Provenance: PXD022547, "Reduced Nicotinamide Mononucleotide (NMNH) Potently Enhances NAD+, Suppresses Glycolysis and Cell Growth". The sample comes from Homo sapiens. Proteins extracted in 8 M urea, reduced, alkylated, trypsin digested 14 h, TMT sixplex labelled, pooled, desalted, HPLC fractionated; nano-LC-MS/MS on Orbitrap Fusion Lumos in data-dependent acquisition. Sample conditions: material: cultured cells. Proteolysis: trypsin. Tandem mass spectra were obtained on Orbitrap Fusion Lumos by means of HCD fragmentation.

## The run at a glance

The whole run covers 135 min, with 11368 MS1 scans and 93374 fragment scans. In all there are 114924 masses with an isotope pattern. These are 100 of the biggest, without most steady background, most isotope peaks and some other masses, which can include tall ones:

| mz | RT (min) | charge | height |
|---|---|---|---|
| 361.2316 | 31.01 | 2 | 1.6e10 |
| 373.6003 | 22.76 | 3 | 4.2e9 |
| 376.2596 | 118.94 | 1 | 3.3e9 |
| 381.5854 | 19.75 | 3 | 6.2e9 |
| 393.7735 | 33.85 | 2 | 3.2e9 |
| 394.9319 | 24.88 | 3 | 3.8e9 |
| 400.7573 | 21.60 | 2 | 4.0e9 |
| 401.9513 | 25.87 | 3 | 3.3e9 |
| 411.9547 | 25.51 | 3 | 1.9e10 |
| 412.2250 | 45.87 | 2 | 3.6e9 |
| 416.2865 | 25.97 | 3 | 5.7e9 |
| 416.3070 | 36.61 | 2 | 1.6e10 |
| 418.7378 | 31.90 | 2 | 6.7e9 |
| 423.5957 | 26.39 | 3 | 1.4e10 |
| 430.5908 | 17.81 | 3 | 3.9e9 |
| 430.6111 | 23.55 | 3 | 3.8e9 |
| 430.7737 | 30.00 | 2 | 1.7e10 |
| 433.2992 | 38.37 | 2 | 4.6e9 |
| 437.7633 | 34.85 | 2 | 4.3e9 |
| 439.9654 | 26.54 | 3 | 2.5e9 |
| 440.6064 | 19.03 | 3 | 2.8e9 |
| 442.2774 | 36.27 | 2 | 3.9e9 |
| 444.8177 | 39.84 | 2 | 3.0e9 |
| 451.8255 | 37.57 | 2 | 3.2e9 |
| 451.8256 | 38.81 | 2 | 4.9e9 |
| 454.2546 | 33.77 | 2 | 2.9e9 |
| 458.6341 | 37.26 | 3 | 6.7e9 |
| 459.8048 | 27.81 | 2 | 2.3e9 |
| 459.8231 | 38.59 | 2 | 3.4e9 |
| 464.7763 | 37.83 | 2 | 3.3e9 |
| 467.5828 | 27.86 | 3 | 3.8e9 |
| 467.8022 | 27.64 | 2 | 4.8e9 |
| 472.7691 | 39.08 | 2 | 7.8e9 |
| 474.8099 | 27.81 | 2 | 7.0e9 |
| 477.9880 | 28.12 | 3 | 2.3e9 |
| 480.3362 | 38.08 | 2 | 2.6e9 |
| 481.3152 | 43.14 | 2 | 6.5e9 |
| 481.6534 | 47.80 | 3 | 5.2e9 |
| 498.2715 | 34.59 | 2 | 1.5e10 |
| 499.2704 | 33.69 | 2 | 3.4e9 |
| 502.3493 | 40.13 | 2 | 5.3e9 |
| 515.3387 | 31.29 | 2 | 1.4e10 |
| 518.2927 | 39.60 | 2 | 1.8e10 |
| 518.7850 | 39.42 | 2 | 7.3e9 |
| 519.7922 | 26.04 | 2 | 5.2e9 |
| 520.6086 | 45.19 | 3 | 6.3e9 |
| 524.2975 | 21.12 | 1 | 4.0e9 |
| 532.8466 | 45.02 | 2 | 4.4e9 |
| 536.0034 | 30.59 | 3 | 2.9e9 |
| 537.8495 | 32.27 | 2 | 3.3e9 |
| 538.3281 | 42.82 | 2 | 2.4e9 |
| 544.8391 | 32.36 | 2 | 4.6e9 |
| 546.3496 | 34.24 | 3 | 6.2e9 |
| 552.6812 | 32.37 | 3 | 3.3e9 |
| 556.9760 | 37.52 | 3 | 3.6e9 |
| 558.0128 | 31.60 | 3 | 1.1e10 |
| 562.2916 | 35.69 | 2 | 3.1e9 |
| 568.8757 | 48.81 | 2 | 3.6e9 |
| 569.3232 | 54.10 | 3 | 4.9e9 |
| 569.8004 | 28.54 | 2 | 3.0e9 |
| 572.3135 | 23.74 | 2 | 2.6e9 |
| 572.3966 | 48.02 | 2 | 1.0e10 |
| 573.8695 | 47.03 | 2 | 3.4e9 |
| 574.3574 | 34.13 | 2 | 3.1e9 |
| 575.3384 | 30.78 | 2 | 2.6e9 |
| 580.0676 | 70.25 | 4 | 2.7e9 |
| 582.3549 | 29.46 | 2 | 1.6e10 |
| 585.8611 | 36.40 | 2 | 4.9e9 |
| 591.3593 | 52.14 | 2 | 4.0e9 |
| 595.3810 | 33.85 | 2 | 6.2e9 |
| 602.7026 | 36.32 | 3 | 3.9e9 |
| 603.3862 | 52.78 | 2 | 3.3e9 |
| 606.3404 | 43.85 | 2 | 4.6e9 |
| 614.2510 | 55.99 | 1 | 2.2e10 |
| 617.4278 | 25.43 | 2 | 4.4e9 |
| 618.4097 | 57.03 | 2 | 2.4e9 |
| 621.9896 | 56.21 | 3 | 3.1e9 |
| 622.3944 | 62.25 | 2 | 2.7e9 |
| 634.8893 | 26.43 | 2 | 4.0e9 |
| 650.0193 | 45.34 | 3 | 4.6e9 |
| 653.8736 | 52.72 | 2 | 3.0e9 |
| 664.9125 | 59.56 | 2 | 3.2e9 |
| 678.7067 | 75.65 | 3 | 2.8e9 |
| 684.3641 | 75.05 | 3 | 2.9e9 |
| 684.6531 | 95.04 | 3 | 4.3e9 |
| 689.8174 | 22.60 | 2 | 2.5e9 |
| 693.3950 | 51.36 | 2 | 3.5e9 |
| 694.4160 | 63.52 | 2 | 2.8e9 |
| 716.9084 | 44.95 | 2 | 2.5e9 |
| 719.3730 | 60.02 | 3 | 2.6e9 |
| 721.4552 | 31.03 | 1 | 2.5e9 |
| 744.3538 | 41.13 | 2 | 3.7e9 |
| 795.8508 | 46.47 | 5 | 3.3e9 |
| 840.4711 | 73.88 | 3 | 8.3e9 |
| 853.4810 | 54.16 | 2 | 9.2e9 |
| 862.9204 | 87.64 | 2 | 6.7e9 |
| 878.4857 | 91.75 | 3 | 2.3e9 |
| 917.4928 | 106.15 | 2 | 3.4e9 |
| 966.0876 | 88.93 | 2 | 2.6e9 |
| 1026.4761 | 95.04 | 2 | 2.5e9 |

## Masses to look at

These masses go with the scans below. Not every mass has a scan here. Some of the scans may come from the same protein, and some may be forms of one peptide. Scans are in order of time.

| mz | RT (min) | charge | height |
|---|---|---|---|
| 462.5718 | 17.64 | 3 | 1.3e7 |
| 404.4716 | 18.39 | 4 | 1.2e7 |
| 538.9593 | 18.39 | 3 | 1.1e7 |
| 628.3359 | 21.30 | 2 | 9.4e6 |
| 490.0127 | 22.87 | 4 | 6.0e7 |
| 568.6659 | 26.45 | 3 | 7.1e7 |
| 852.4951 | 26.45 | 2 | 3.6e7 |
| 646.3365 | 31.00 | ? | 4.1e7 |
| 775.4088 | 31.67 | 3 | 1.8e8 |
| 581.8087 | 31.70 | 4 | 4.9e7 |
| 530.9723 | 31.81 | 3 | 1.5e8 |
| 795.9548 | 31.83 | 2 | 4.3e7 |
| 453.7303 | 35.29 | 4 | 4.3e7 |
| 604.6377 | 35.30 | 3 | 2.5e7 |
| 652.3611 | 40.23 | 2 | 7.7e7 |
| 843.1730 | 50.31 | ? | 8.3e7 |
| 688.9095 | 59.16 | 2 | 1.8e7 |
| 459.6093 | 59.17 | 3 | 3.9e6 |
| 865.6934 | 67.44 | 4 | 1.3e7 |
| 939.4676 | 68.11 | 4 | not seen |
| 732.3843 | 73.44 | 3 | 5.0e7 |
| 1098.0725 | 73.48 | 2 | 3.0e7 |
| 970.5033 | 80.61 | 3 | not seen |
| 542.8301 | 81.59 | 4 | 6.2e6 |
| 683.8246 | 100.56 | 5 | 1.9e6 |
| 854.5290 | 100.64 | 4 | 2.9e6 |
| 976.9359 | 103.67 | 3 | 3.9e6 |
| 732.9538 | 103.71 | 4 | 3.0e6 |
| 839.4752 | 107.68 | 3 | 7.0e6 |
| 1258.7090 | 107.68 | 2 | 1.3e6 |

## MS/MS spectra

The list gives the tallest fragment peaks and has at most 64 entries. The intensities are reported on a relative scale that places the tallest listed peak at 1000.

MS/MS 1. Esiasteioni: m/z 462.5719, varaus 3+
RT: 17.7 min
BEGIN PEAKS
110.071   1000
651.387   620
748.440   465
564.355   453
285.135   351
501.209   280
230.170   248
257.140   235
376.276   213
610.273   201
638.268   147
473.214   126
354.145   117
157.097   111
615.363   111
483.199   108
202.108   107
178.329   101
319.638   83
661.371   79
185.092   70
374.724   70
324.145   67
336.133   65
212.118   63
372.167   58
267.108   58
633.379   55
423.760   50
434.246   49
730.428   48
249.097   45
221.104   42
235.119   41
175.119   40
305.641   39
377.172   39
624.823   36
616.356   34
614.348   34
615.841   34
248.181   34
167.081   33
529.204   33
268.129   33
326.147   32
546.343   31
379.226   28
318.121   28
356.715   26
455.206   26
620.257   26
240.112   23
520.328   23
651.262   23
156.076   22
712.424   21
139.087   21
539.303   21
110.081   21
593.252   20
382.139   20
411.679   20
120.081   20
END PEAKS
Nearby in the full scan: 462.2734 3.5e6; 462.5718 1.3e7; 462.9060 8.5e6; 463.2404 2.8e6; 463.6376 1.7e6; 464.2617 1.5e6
Interpreted peaks:
110.07	imm(H)
120.08	imm(F)
157.10	PS-28 internal
167.08	PS-18 internal
185.09	PS internal
230.17	whole tag
235.12	HP internal
249.10	EH-18 internal
257.14	a2
267.11	EH internal
285.14	b2
319.64	b5^2
372.17	b3
374.72	y5^2
376.28	y1
411.68	b7^2
434.25	y6-18^2
473.21	a4
483.20	b4-18
501.21	b4
546.34	y3-18
564.36	y3
610.27	a5
620.26	b5-18
624.82	y9^2
633.38	y4-18
638.27	b5
651.39	y4
730.43	y5-18
748.44	y5
Putative IDs:
1. HFSEHPSTSK[TMT6plex] (confidence 0.99)
From: 17S U2 SnRNP complex component HTATSF1 (HTATSF1, O43719)

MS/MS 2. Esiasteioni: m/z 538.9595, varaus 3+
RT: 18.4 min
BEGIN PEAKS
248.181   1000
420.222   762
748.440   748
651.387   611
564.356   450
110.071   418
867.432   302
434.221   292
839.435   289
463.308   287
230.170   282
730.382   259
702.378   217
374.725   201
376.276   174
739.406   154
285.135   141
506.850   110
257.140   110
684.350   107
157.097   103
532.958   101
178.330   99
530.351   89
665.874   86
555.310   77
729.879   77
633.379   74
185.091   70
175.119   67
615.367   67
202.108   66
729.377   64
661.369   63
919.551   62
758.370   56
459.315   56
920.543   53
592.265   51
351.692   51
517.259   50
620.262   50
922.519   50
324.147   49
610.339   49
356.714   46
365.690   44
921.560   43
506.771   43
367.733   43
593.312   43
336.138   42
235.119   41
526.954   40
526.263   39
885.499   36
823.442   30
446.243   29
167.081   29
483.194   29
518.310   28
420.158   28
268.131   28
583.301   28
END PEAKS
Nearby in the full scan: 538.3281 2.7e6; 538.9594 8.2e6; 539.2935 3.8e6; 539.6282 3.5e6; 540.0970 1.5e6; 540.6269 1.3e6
Relative to scan 1, this peptide measures about 229.16 Da heavier. The peaks in common include that scan's y1, y3, y4, y5 and y5^2. Shifted by that mass, divided by the ion's charge: scan 1's b5 to 867.43, b5^2 to 434.22, b7^2 to 526.26.
Interpreted peaks:
110.07	imm(H)
157.10	PS-28 internal
167.08	PS-18 internal
185.09	PS internal
230.17	whole tag
235.12	HP internal
365.69	b4^2
374.73	y5^2
376.28	y1
434.22	b5^2
463.31	y2
517.26	b7-18^2
526.26	b7^2
532.96	precursor-18^3
564.36	y3
633.38	y4-18
651.39	y4
748.44	y5
839.44	a5
867.43	b5
885.50	y6
Putative IDs:
1. [TMT6plex]-HFSEHPSTSK[TMT6plex] (confidence 0.99)
From: 17S U2 SnRNP complex component HTATSF1 (HTATSF1, O43719)

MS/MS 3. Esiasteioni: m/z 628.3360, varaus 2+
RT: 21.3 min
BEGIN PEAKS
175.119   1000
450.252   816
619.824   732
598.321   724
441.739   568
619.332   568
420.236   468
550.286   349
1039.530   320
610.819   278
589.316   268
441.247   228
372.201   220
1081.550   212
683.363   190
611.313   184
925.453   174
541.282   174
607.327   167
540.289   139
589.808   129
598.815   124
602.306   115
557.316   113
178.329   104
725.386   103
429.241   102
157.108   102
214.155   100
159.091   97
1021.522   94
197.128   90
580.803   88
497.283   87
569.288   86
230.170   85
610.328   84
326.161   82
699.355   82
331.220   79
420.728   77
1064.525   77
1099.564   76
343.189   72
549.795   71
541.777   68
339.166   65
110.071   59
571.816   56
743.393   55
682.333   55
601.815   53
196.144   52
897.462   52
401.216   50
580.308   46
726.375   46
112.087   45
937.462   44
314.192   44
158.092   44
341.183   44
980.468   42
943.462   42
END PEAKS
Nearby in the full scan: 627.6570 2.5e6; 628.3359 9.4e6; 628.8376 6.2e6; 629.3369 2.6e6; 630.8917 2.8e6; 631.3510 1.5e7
Interpreted peaks:
112.09	imm(R-17)
157.11	y1-18
158.09	y1-17
159.09	imm(W)
175.12	y1
214.16	a2
314.19	y2-17
331.22	y2
339.17	b3-18
343.19	RW internal
372.20	y5^2
441.25	y6-18^2
441.74	y6-17^2
450.25	y6^2
540.29	y4-17
541.28	b8^2
557.32	y4
619.33	precursor-18^2
619.82	precursor-17^2
682.33	b5-17
699.36	b5
725.39	y5-18
726.38	y5-17
743.39	y5
897.46	a7
925.45	b7
1064.53	b8-17
1081.55	b8
Putative IDs:
1. QLDRWPERR (confidence 0.45)
2. QLDWRPERR (confidence 0.30)
The order of two neighbouring residues is in doubt.

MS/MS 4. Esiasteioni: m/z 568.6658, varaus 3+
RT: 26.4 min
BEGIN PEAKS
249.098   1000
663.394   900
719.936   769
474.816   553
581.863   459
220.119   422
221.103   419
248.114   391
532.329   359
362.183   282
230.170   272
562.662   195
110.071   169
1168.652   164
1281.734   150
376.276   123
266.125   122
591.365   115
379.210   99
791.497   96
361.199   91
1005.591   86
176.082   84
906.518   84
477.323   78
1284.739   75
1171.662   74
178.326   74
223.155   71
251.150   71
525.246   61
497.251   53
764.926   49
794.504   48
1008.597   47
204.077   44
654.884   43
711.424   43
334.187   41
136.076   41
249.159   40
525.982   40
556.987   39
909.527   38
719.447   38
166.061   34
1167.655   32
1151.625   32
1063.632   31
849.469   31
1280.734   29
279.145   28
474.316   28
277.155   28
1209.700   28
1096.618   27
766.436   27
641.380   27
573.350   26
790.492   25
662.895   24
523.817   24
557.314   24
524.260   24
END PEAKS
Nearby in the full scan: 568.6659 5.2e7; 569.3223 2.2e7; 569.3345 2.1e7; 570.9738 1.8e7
Interpreted peaks:
110.07	imm(H)
136.08	imm(Y)
223.16	HL-28 internal
230.17	whole tag
248.11	b2-18
249.10	b2-17
249.16	LY-28 internal
251.15	HL internal
266.13	b2
277.16	LY internal
361.20	b3-18
362.18	b3-17
376.28	y1
379.21	b3
474.82	y4^2
477.32	y2
523.82	y5-17^2
524.26	b4-18
525.25	b4-17
525.98	y9^3
532.33	y5^2
557.31	b7^2
562.66	precursor-18^3
573.35	y3-18
581.86	y6^2
591.37	y3
654.88	y7-17^2
663.39	y7^2
711.42	y8-17^2
719.94	y8^2
Putative IDs:
1. QHLYVDK[TMT6plex]NTK[TMT6plex] (confidence 0.99)
From: Succinate--CoA ligase [ADP/GDP-forming] subunit alpha, mitochondrial (SUCLG1, P53597)

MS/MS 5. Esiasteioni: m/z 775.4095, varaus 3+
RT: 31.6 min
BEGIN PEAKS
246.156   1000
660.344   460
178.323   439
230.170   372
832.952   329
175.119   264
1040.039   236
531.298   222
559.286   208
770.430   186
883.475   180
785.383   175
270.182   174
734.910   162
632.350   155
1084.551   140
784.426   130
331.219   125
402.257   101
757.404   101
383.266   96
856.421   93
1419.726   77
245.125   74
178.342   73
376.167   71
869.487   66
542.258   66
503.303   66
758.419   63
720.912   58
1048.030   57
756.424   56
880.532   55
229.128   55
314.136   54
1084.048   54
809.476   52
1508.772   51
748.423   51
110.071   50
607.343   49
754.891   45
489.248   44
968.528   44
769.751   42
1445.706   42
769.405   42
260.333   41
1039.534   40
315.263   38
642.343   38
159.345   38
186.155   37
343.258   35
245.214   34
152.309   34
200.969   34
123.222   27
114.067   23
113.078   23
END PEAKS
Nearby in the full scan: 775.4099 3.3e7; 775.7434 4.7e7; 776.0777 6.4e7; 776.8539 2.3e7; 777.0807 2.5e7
Interpreted peaks:
175.12	y1
229.13	y2-17
230.17	whole tag
246.16	y2
314.14	PTD internal
331.22	b1
402.26	b2
503.30	a3
531.30	b3
542.26	y5-17
559.29	y5
607.34	y9^2
632.35	a4
660.34	b4
734.91	b9^2
757.40	b5
769.41	precursor-18^3
770.43	b10^2
784.43	y12^2
785.38	y7
809.48	PPQEK[TMT6plex] internal
832.95	y13^2
856.42	y8
883.48	b12^2
1040.04	b15^2
Putative IDs:
1. [TMT6plex]-TAEEPPQEK[TMT6plex]APEPTDAR (confidence 0.99)
From: 17S U2 SnRNP complex component HTATSF1 (HTATSF1, O43719)

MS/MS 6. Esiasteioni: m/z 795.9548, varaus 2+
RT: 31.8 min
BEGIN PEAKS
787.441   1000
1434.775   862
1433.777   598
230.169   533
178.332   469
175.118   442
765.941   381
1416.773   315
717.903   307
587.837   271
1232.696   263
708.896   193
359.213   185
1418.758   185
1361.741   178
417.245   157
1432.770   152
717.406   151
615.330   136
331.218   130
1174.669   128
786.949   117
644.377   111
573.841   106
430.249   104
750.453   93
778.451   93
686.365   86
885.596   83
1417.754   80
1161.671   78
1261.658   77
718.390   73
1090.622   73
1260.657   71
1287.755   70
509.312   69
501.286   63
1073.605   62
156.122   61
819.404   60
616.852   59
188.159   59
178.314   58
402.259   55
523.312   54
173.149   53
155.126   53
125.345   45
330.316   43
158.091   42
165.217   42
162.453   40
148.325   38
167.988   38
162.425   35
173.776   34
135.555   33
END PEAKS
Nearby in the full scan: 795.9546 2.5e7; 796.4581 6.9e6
Interpreted peaks:
158.09	y1-17
175.12	y1
230.17	whole tag
331.22	a1
359.21	b1
402.26	a2
417.25	y3
430.25	b2
501.29	b3
587.84	b7^2
615.33	b4
616.85	y9^2
644.38	b8^2
686.37	b5
708.90	b9^2
786.95	precursor-18^2
787.44	precursor-17^2
1073.61	y7-17
1090.62	y7
1161.67	y8
1174.67	b7
1232.70	y9
1287.76	b8
1416.77	b9
Putative IDs:
1. [TMT6plex]-EAANAMK[TMT6plex]LER (confidence 0.99)
From: Long-chain-fatty-acid--CoA ligase 4 (ACSL4, O60488)

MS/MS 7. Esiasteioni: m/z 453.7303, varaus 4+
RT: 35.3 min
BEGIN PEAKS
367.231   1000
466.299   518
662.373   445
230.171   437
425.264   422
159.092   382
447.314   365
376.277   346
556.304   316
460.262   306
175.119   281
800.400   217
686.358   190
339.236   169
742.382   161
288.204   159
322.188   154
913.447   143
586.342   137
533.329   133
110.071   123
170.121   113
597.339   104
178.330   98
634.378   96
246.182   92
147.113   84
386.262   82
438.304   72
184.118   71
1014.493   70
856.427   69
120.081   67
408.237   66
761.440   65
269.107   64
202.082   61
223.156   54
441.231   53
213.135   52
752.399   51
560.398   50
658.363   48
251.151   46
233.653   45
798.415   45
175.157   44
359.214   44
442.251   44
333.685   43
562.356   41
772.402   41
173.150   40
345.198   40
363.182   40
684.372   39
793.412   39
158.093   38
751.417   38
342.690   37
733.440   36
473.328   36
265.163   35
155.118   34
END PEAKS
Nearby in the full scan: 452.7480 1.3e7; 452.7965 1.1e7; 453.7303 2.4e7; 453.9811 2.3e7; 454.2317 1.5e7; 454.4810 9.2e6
Interpreted peaks:
110.07	imm(H)
158.09	y1-17
159.09	imm(W)
175.12	y1
184.12	b1^2
202.08	SN internal
213.14	y3^2
223.16	HI-28 internal
230.17	whole tag
233.65	b2^2
251.15	HI internal
269.11	MH internal
288.20	y2
333.69	b4-18^2
339.24	a1
342.69	b4^2
363.18	y5-17^2
367.23	b1
408.24	y3-17
425.26	y3
438.30	a2
441.23	b6-18^2
466.30	b2
556.30	y4
597.34	b3
684.37	b4
742.38	y5
798.42	b5
856.43	y6
913.45	y7
1014.49	y8
Putative IDs:
1. [TMT6plex]-HVMSNTGNWMHIR (confidence 0.99)
From: Nucleoporin NUP35 (NUP35, Q8NFH5)

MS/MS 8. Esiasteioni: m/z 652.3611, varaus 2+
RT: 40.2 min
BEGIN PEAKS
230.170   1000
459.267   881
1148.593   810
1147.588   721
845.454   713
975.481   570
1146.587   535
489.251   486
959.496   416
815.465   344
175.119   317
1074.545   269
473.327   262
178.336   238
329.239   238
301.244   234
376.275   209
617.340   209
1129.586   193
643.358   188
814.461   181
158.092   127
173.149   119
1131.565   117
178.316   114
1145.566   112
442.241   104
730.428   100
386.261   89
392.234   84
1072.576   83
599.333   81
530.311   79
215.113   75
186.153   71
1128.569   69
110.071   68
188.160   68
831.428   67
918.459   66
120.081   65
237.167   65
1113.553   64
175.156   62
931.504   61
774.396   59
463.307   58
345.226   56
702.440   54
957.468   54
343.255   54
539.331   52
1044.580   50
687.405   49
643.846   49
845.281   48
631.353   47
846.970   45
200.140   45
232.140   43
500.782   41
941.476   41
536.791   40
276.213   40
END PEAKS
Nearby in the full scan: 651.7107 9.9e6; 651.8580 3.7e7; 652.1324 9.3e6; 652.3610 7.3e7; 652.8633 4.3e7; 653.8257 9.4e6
Interpreted peaks:
158.09	y1-17
175.12	y1
215.11	y2-17
230.17	whole tag
232.14	y2
301.24	a1
329.24	b1
345.23	y3
386.26	b2
442.24	y4-17
459.27	y4
530.31	b4
599.33	b5-18
617.34	b5
643.36	precursor-18^2
643.85	precursor-17^2
730.43	b6
831.43	y8
845.45	b7
918.46	y9
931.50	a8
941.48	b8-18
957.47	y10-18
959.50	b8
975.48	y10
1044.58	a9
1072.58	b9
1129.59	b10
Putative IDs:
1. [TMT6plex]-VGSGSLDNLGR (confidence 0.99)
From: Liprin-alpha-1 (PPFIA1, Q13136)

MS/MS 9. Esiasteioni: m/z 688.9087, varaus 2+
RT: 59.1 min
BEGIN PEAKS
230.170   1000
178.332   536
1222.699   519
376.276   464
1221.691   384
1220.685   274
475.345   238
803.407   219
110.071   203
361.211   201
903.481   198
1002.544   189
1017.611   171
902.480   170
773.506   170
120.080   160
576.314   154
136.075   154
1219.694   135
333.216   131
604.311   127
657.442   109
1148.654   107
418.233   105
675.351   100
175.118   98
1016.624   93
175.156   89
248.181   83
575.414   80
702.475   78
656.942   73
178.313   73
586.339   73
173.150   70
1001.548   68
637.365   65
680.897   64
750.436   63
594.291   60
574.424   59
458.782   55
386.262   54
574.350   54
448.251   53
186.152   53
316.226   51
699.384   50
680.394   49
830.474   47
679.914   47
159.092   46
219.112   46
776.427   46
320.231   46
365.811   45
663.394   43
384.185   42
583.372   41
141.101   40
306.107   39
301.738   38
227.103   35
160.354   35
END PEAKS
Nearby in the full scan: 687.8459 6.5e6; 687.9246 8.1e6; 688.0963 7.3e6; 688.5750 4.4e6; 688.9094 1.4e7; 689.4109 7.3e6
Interpreted peaks:
159.09	imm(W)
230.17	whole tag
333.22	a1
361.21	b1
376.28	y1
418.23	b2
475.35	y2
576.31	a3
604.31	b3
675.35	b4
679.91	precursor-18^2
680.39	precursor-17^2
680.90	precursor-17^2 isotope
702.48	y4
773.51	y5
803.41	b5
902.48	b6
1001.55	b7
1016.62	y7
Putative IDs:
1. [TMT6plex]-MGWAQVVK[TMT6plex] (confidence 0.99)
From: Zinc finger CCHC domain-containing protein 3 (ZCCHC3, Q9NUD5)

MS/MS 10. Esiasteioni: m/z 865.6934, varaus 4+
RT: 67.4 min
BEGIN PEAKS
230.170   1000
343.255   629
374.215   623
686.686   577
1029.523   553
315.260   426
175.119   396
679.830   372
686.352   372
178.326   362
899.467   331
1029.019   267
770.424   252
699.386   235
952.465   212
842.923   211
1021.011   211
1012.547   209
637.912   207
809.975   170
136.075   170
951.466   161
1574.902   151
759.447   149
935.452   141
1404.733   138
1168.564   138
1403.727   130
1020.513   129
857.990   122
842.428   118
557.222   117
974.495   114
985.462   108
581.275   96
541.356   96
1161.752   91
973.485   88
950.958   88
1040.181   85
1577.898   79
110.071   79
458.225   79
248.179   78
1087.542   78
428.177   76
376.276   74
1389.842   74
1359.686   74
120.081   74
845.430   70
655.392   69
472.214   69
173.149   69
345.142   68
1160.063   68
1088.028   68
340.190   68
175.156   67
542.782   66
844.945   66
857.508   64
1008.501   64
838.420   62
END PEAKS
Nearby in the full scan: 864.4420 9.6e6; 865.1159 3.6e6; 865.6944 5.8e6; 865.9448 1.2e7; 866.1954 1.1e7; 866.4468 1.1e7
Interpreted peaks:
136.08	imm(Y)
175.12	y1
230.17	whole tag
315.26	a1
343.26	b1
374.22	y3
428.18	PTND internal
472.21	y4-17
541.36	b3
557.22	PTNDE internal
655.39	b4
679.83	y11^2
686.35	y15^3
686.69	y15^3 isotope
699.39	DPEK[TMT6plex] internal
770.42	b5
845.43	y7
899.47	b6
973.49	y8
1012.55	b7
1020.51	y15-17^2
1021.01	y15-17^2 isotope
1029.02	y15^2
1029.52	b22^3
1403.73	b10
1404.73	b10 isotope
Putative IDs:
1. [TMT6plex]-IPTNDELLYDPEK[TMT6plex]DNRDQAWVDAQR (confidence 0.99)
From: E2F-associated phosphoprotein (EAPP, Q56P03)

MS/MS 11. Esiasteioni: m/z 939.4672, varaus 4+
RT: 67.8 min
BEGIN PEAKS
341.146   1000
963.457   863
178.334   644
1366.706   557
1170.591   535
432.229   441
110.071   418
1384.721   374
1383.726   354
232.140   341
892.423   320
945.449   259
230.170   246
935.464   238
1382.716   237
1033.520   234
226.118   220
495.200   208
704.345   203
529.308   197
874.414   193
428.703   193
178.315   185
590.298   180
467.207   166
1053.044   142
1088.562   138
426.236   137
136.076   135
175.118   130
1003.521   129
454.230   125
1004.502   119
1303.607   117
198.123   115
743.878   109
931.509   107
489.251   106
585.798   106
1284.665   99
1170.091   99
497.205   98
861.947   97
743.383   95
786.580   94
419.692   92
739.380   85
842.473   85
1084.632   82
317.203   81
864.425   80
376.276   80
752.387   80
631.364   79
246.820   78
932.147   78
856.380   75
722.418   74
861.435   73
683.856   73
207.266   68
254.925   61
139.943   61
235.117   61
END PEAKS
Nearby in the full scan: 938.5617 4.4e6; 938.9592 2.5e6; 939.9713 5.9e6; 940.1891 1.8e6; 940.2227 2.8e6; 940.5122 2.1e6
Interpreted peaks:
110.07	imm(H)
136.08	imm(Y)
175.12	y1
198.12	PQ-28 internal
226.12	PQ internal
230.17	whole tag
232.14	y2
235.12	HP internal
317.20	b1
341.15	PQD internal
432.23	b2
454.23	PQDI internal
489.25	b3
585.80	y12^2
590.30	b4
683.86	y14^2
704.35	b5
743.38	y15-18^2
743.88	y15-17^2
752.39	y15^2
861.44	y17^2
864.43	a7
874.41	b7-18
892.42	b7
935.46	a8
945.45	b8-18
963.46	b8
1003.52	y20^2
1033.52	y11
1053.04	y21^2
1088.56	y22^2
1170.09	y23^2
1170.59	y12
1303.61	b11
1366.71	y14
Putative IDs:
1. [TMT6plex]-SN[Deamidated]GTNTSAPQDIYAVNGIAFHPVHGTLATVGSDGR (confidence 0.98)
From: mRNA export factor RAE1 (RAE1, P78406)

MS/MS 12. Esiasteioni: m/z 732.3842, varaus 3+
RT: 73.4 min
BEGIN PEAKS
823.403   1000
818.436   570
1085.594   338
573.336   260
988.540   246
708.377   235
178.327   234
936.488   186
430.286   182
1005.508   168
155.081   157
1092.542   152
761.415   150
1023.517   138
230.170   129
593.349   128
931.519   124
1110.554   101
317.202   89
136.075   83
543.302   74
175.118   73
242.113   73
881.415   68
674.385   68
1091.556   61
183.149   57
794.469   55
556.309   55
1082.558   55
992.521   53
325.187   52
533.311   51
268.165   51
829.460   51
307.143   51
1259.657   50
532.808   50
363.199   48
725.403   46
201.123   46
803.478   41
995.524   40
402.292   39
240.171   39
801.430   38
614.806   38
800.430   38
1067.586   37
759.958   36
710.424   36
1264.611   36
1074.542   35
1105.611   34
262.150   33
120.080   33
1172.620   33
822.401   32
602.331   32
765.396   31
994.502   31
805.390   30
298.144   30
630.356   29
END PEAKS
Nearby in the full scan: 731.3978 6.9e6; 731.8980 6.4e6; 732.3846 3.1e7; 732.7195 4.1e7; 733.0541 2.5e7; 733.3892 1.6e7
Interpreted peaks:
136.08	imm(Y)
155.08	PG internal
175.12	y1
201.12	IS internal
230.17	whole tag
242.11	SPG internal
262.15	y2
268.17	PGL internal
317.20	b1
325.19	PGLG internal
363.20	y3
402.29	a2
430.29	b2
543.30	y11^2
556.31	y5-17
573.34	y5
593.35	b3
674.39	y6
708.38	b4
761.42	y7
800.43	y8-18
801.43	y8-18 isotope
805.39	b5-18
818.44	y8
823.40	b5
931.52	y9
936.49	b6
988.54	y10
995.52	a7
1005.51	b7-18
1023.52	b7
1067.59	y11-18
1082.56	a8
1085.59	y11
1092.54	b8-18
1110.55	b8
1172.62	y12
1259.66	y13
Putative IDs:
1. [TMT6plex]-SIYDDISSPGLGSTPLTSR (confidence 0.99)
From: Nucleoporin NUP35 (NUP35, Q8NFH5)

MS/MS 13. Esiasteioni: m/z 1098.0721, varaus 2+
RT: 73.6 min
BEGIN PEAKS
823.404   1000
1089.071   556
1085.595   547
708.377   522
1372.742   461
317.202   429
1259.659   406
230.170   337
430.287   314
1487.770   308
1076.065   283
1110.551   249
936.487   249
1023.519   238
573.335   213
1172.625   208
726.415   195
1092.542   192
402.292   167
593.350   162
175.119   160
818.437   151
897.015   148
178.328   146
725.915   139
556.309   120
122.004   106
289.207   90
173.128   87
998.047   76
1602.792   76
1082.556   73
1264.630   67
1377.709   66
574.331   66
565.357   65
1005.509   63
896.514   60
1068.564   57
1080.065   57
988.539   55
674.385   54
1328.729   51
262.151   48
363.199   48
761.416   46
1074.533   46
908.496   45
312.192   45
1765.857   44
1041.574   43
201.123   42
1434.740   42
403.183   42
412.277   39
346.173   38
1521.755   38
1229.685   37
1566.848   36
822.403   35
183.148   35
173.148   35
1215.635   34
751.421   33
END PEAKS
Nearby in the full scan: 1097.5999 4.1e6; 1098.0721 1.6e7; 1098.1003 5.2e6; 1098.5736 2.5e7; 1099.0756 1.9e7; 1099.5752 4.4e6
The same neutral mass as scan 12, at another charge and at about the same time. Shared peaks include scan 12's y5, y6, y7, y8, y10, y11, y12 and y13.
Interpreted peaks:
173.13	IS-28 internal
175.12	y1
201.12	IS internal
230.17	whole tag
262.15	y2
289.21	a1
312.19	TPL internal
317.20	b1
346.17	y3-17
363.20	y3
402.29	a2
403.18	DISS internal
412.28	b2-18
430.29	b2
556.31	y5-17
565.36	a3
573.34	y5
593.35	b3
674.39	y6
708.38	b4
761.42	y7
818.44	y8
823.40	b5
908.50	a6
936.49	b6
988.54	y10
1005.51	b7-18
1023.52	b7
1068.56	y11-17
1082.56	a8
1085.60	y11
1089.07	precursor-18^2
1092.54	b8-18
1110.55	b8
1172.63	y12
1259.66	y13
1264.63	b10
1372.74	y14
1377.71	b11
1434.74	b12
1487.77	y15
1521.76	b13
1602.79	y16
1765.86	y17
Putative IDs:
1. [TMT6plex]-SIYDDISSPGLGSTPLTSR (confidence 0.99)
From: Nucleoporin NUP35 (NUP35, Q8NFH5)

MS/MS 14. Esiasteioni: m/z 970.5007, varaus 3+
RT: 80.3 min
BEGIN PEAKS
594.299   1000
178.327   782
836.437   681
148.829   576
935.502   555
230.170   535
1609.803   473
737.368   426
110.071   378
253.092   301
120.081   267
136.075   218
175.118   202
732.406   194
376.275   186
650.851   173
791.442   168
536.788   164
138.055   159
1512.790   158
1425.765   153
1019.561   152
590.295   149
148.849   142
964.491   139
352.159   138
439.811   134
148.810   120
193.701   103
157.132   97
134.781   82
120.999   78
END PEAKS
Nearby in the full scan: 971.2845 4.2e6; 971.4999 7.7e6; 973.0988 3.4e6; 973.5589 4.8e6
Interpreted peaks:
110.07	imm(H)
120.08	imm(F)
136.08	imm(Y)
175.12	y1
230.17	whole tag
253.09	HD internal
352.16	VHD internal
536.79	b8^2
590.30	b4
594.30	b9^2
650.85	b10^2
737.37	b5
791.44	y7
836.44	b6
935.50	b7
964.49	precursor-18^3
1019.56	y9
1425.77	y13
1512.79	y14
1609.80	y15
Putative IDs:
1. [TMT6plex]-TDGSFVVHDIPSGSYVVEVVSPAYR (confidence 0.99)
From: Endoplasmic reticulum membrane protein complex subunit 7 (EMC7, Q9NPA0)

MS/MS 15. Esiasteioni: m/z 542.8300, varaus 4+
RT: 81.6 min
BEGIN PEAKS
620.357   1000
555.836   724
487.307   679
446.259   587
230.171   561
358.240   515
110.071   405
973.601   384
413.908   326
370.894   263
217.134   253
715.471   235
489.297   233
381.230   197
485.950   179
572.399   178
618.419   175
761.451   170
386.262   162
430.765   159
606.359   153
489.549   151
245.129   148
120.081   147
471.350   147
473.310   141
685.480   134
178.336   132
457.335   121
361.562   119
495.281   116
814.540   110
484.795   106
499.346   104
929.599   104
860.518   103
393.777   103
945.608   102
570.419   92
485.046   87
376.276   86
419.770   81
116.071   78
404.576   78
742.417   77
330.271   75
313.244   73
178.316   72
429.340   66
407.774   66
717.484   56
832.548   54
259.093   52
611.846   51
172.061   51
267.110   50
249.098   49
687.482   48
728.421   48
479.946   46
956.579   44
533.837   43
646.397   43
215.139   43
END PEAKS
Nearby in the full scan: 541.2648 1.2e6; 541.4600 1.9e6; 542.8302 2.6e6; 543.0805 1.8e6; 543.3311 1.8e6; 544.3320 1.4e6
Interpreted peaks:
110.07	imm(H)
116.07	y1
120.08	imm(F)
215.14	y2
217.13	PF-28 internal
230.17	whole tag
245.13	PF internal
249.10	HE-18 internal
267.11	HE internal
370.89	b7^3
381.23	b4^2
413.91	b8^3
429.34	K[TMT6plex]V-28 internal
430.77	b5^2
446.26	b9^3
457.34	K[TMT6plex]V internal
471.35	LK[TMT6plex] internal
487.31	b6^2
495.28	b10^3
555.84	b7^2
570.42	LK[TMT6plex]V internal
572.40	y3
611.85	b8-17^2
618.42	FLK[TMT6plex] internal
620.36	b8^2
685.48	y4
715.47	PFLK[TMT6plex] internal
717.48	FLK[TMT6plex]V internal
742.42	b10^2
761.45	b4
814.54	PFLK[TMT6plex]V internal
832.55	y5
860.52	b5
929.60	y6
945.61	a6
956.58	b6-17
973.60	b6
Putative IDs:
1. [TMT6plex]-RLFDVLHEPFLK[TMT6plex]VP (confidence 0.99)
From: DNA excision repair protein ERCC-1 (ERCC1, P07992)

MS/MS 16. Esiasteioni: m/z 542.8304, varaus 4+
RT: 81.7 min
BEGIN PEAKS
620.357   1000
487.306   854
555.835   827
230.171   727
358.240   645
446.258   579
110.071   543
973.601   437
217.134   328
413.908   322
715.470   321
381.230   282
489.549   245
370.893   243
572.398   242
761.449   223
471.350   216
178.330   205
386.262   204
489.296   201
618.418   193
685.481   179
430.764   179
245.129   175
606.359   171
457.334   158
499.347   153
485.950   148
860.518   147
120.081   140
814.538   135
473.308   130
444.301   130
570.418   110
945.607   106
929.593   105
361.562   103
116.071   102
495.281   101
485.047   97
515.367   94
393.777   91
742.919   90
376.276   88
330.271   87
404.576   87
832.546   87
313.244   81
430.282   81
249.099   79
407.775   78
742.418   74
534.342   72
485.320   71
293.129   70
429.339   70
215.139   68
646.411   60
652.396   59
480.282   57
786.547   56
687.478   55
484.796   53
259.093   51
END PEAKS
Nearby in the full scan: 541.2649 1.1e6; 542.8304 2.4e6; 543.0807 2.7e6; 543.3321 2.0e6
The same precursor as scan 15 and at about the same time. Shared peaks include scan 15's b9^3, b10^2, b10^3, y1, y2, y3, y4 and y5.
Interpreted peaks:
110.07	imm(H)
116.07	y1
120.08	imm(F)
215.14	y2
217.13	PF-28 internal
230.17	whole tag
245.13	PF internal
370.89	b7^3
381.23	b4^2
413.91	b8^3
429.34	K[TMT6plex]V-28 internal
430.76	b5^2
446.26	b9^3
457.33	K[TMT6plex]V internal
471.35	LK[TMT6plex] internal
487.31	b6^2
495.28	b10^3
555.84	b7^2
570.42	LK[TMT6plex]V internal
572.40	y3
618.42	FLK[TMT6plex] internal
620.36	b8^2
685.48	y4
715.47	PFLK[TMT6plex] internal
742.42	b10^2
742.92	b10^2 isotope
761.45	b4
814.54	PFLK[TMT6plex]V internal
832.55	y5
860.52	b5
945.61	a6
973.60	b6
Putative IDs:
1. [TMT6plex]-RLFDVLHEPFLK[TMT6plex]VP (confidence 0.99)
From: DNA excision repair protein ERCC-1 (ERCC1, P07992)

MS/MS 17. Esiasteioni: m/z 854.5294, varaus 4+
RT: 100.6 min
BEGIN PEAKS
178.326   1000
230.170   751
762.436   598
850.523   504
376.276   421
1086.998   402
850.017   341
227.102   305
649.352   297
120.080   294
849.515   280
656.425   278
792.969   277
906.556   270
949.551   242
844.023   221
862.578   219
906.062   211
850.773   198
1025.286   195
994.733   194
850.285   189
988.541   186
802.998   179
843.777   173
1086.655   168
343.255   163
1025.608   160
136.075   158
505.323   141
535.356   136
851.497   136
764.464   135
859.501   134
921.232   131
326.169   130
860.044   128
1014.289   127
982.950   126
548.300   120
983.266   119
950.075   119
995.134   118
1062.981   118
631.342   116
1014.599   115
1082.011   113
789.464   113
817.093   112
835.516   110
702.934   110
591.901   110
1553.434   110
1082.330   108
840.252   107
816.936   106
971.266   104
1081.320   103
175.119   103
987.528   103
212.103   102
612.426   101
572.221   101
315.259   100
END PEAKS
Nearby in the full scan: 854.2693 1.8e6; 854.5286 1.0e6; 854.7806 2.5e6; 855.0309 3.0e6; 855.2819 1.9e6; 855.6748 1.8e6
Interpreted peaks:
230.17	whole tag
315.26	a1
343.26	b1
376.28	y1
505.32	y2
535.36	b6^2
591.90	b7^2
656.43	b8^2
702.93	y8^2
764.46	b10^2
792.97	b11^2
803.00	y10^2
849.52	b12^2
850.02	precursor-18^4
850.29	precursor-17^4
862.58	y3
906.06	b13^2
Putative IDs:
1. [TMT6plex]-LQALGK[TMT6plex]IESEGLLSLTTQLVK[TMT6plex]EK[TMT6plex] (confidence 0.99)
From: Small ribosomal subunit protein mS27 (MRPS27, Q92552)

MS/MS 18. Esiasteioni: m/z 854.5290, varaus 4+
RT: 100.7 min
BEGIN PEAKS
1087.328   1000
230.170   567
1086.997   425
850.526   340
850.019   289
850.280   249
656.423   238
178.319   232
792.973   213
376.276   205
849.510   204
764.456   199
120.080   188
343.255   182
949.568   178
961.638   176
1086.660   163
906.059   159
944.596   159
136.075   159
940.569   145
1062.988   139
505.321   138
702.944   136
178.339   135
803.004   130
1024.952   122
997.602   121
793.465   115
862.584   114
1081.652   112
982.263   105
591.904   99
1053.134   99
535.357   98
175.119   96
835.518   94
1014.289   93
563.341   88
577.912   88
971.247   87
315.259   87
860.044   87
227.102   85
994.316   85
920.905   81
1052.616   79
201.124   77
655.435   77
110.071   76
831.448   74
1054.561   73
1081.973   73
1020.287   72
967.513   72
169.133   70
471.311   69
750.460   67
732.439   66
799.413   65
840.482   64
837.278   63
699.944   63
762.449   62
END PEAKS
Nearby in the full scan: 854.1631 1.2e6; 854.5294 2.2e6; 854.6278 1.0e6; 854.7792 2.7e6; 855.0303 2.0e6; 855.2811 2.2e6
Same precursor as scan 17 and at about the same time. Shared peaks include that scan's b11^2, b12^2, b13^2, y1, y2, y3, y8^2 and y10^2.
Interpreted peaks:
201.12	LS internal
230.17	whole tag
315.26	a1
343.26	b1
376.28	y1
471.31	b2
505.32	y2
535.36	b6^2
591.90	b7^2
655.44	b4
656.42	b8^2
699.94	b9^2
702.94	y8^2
764.46	b10^2
792.97	b11^2
803.00	y10^2
849.51	b12^2
850.02	precursor-18^4
850.28	precursor-17^4
850.53	y11-18^2
862.58	y3
906.06	b13^2
920.91	y19^3
940.57	b14-18^2
944.60	y13^2
949.57	b14^2
961.64	y4
982.26	y21^3
997.60	b15-17^2
1024.95	y22^3
1052.62	y15^2
Putative IDs:
1. [TMT6plex]-LQALGK[TMT6plex]IESEGLLSLTTQLVK[TMT6plex]EK[TMT6plex] (confidence 0.99)
From: Small ribosomal subunit protein mS27 (MRPS27, Q92552)

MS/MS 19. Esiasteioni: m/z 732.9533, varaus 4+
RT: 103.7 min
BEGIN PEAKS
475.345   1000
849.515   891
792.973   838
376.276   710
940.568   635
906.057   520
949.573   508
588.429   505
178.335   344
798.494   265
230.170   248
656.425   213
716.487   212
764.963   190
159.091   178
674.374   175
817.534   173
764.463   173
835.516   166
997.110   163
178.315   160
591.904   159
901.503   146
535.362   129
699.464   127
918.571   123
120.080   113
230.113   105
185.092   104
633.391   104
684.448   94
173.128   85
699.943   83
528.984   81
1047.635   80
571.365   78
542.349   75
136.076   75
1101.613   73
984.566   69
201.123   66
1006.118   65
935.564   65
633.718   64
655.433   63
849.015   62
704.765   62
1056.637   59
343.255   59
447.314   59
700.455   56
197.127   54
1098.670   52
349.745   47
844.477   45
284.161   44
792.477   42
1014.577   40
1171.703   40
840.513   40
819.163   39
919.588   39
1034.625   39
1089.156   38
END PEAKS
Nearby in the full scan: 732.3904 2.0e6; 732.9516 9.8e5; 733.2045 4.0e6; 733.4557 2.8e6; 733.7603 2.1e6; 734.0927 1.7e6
Relative to scan 18, the neutral mass is about 486.30 Da lighter. Recurring here: scan 18's b8^2, b9^2, b10^2, b11^2, b12^2, b13^2, b14^2 and y1. Shifted by that mass: that scan's y4 to 475.35 (y2 here).
Interpreted peaks:
173.13	LS-28 internal
201.12	LS internal
230.11	TQ internal
230.17	whole tag
343.26	b1
376.28	y1
475.35	y2
535.36	b6^2
542.35	b3
588.43	y3
591.90	b7^2
655.43	b4
656.43	b8^2
699.46	y4-17
699.94	b9^2
716.49	y4
764.46	b10^2
764.96	b10^2 isotope
792.97	b11^2
817.53	y5
840.51	b12-18^2
849.52	b12^2
906.06	b13^2
940.57	b14-18^2
949.57	b14^2
997.11	b15-18^2
1006.12	b15^2
1047.64	b16-18^2
1056.64	b16^2
Putative IDs:
1. [TMT6plex]-LQALGK[TMT6plex]IESEGLLSLTTQLVK[TMT6plex] (confidence 0.99)
From: Small ribosomal subunit protein mS27 (MRPS27, Q92552)

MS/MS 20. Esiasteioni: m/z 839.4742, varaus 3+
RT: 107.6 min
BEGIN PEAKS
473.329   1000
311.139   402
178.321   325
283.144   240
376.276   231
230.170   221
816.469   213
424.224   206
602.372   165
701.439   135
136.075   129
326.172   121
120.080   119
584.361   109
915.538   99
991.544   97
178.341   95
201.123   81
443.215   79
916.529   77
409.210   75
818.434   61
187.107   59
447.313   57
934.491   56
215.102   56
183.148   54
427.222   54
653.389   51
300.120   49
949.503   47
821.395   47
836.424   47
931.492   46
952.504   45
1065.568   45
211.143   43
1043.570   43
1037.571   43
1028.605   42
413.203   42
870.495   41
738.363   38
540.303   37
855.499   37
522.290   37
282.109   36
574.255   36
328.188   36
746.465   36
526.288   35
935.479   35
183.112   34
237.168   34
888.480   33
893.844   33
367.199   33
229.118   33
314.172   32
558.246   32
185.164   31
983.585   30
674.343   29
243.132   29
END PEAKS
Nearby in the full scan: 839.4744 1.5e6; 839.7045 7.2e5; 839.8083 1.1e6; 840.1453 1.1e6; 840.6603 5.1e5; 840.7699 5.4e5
Interpreted peaks:
120.08	imm(F)
136.08	imm(Y)
183.11	SL-18 internal
183.15	LP-28 internal
187.11	VD-28 internal
201.12	SL internal
211.14	LP internal
215.10	VD internal
229.12	LD internal
230.17	whole tag
237.17	y2^2
282.11	PDS-18 internal
283.14	a2
300.12	PDS internal
311.14	b2
314.17	VDV internal
326.17	LPD internal
328.19	LVD internal
376.28	y1
413.20	LPDS internal
424.22	b3
427.22	PLDT internal
443.22	VDVE internal
473.33	y2
540.30	PLDTL internal
584.36	y3-18
602.37	y3
653.39	PLDTLL internal
701.44	y4
816.47	y5
836.42	b7
915.54	y6
931.49	b8-18
949.50	b8
Putative IDs:
1. YFILPDSLPLDTLLVDVEPK[TMT6plex] (confidence 0.99)
From: Small nuclear ribonucleoprotein Sm D1 (SNRPD1, P62314)

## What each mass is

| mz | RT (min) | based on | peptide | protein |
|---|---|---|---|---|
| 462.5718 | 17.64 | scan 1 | HFSEHPSTSK[TMT6plex] | HTATSF1 |
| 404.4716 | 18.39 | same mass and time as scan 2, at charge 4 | [TMT6plex]-HFSEHPSTSK[TMT6plex] | HTATSF1 |
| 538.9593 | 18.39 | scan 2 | [TMT6plex]-HFSEHPSTSK[TMT6plex] | HTATSF1 |
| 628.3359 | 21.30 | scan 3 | QLDRWPERR (only a guess) | - |
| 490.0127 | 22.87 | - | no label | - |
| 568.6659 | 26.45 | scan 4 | QHLYVDK[TMT6plex]NTK[TMT6plex] | SUCLG1 |
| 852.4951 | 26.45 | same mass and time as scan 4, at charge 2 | QHLYVDK[TMT6plex]NTK[TMT6plex] | SUCLG1 |
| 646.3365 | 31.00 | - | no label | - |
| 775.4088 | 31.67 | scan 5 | [TMT6plex]-TAEEPPQEK[TMT6plex]APEPTDAR | HTATSF1 |
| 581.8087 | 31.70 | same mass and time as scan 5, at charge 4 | [TMT6plex]-TAEEPPQEK[TMT6plex]APEPTDAR | HTATSF1 |
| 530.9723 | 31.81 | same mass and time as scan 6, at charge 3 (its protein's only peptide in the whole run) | [TMT6plex]-EAANAMK[TMT6plex]LER | ACSL4 (rests on one peptide) |
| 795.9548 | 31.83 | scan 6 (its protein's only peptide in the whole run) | [TMT6plex]-EAANAMK[TMT6plex]LER | ACSL4 (rests on one peptide) |
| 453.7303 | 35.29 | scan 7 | [TMT6plex]-HVMSNTGNWMHIR | NUP35 |
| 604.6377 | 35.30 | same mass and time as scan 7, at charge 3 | [TMT6plex]-HVMSNTGNWMHIR | NUP35 |
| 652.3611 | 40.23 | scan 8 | [TMT6plex]-VGSGSLDNLGR | PPFIA1 |
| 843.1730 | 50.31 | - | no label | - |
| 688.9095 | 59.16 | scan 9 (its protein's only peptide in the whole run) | [TMT6plex]-MGWAQVVK[TMT6plex] | ZCCHC3 (rests on one peptide) |
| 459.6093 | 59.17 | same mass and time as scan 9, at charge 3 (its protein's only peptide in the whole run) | [TMT6plex]-MGWAQVVK[TMT6plex] | ZCCHC3 (rests on one peptide) |
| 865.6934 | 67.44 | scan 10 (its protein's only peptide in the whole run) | [TMT6plex]-IPTNDELLYDPEK[TMT6plex]DNRDQAWVDAQR | EAPP (rests on one peptide) |
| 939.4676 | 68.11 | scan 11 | [TMT6plex]-SN[Deamidated]GTNTSAPQDIYAVNGIAFHPVHGTLATVGSDGR | RAE1 |
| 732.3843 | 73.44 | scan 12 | [TMT6plex]-SIYDDISSPGLGSTPLTSR | NUP35 |
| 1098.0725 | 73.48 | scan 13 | [TMT6plex]-SIYDDISSPGLGSTPLTSR | NUP35 |
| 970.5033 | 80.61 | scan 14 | [TMT6plex]-TDGSFVVHDIPSGSYVVEVVSPAYR | EMC7 |
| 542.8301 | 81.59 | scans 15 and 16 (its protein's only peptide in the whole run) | [TMT6plex]-RLFDVLHEPFLK[TMT6plex]VP | ERCC1 (rests on one peptide) |
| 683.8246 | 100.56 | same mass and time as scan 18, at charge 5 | [TMT6plex]-LQALGK[TMT6plex]IESEGLLSLTTQLVK[TMT6plex]EK[TMT6plex] | MRPS27 |
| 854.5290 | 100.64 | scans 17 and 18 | [TMT6plex]-LQALGK[TMT6plex]IESEGLLSLTTQLVK[TMT6plex]EK[TMT6plex] | MRPS27 |
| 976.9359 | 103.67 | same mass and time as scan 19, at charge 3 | [TMT6plex]-LQALGK[TMT6plex]IESEGLLSLTTQLVK[TMT6plex] | MRPS27 |
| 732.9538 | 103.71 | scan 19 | [TMT6plex]-LQALGK[TMT6plex]IESEGLLSLTTQLVK[TMT6plex] | MRPS27 |
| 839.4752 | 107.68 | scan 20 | YFILPDSLPLDTLLVDVEPK[TMT6plex] | SNRPD1 |
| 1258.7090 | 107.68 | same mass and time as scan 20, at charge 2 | YFILPDSLPLDTLLVDVEPK[TMT6plex] | SNRPD1 |

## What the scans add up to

- Scans 1, 2 and 5: 2 peptides of 17S U2 SnRNP complex component HTATSF1 (HTATSF1, O43719). These scans cover residues 96-112 and 401-410 of its 755 residues.
- Scans 7, 12 and 13: 2 peptides of Nucleoporin NUP35 (NUP35, Q8NFH5). These scans cover residues 93-111 and 202-214 of its 326 residues.
- Scans 17, 18 and 19: 2 peptides of Small ribosomal subunit protein mS27 (MRPS27, Q92552). These scans cover residues 341-363 of its 414 residues.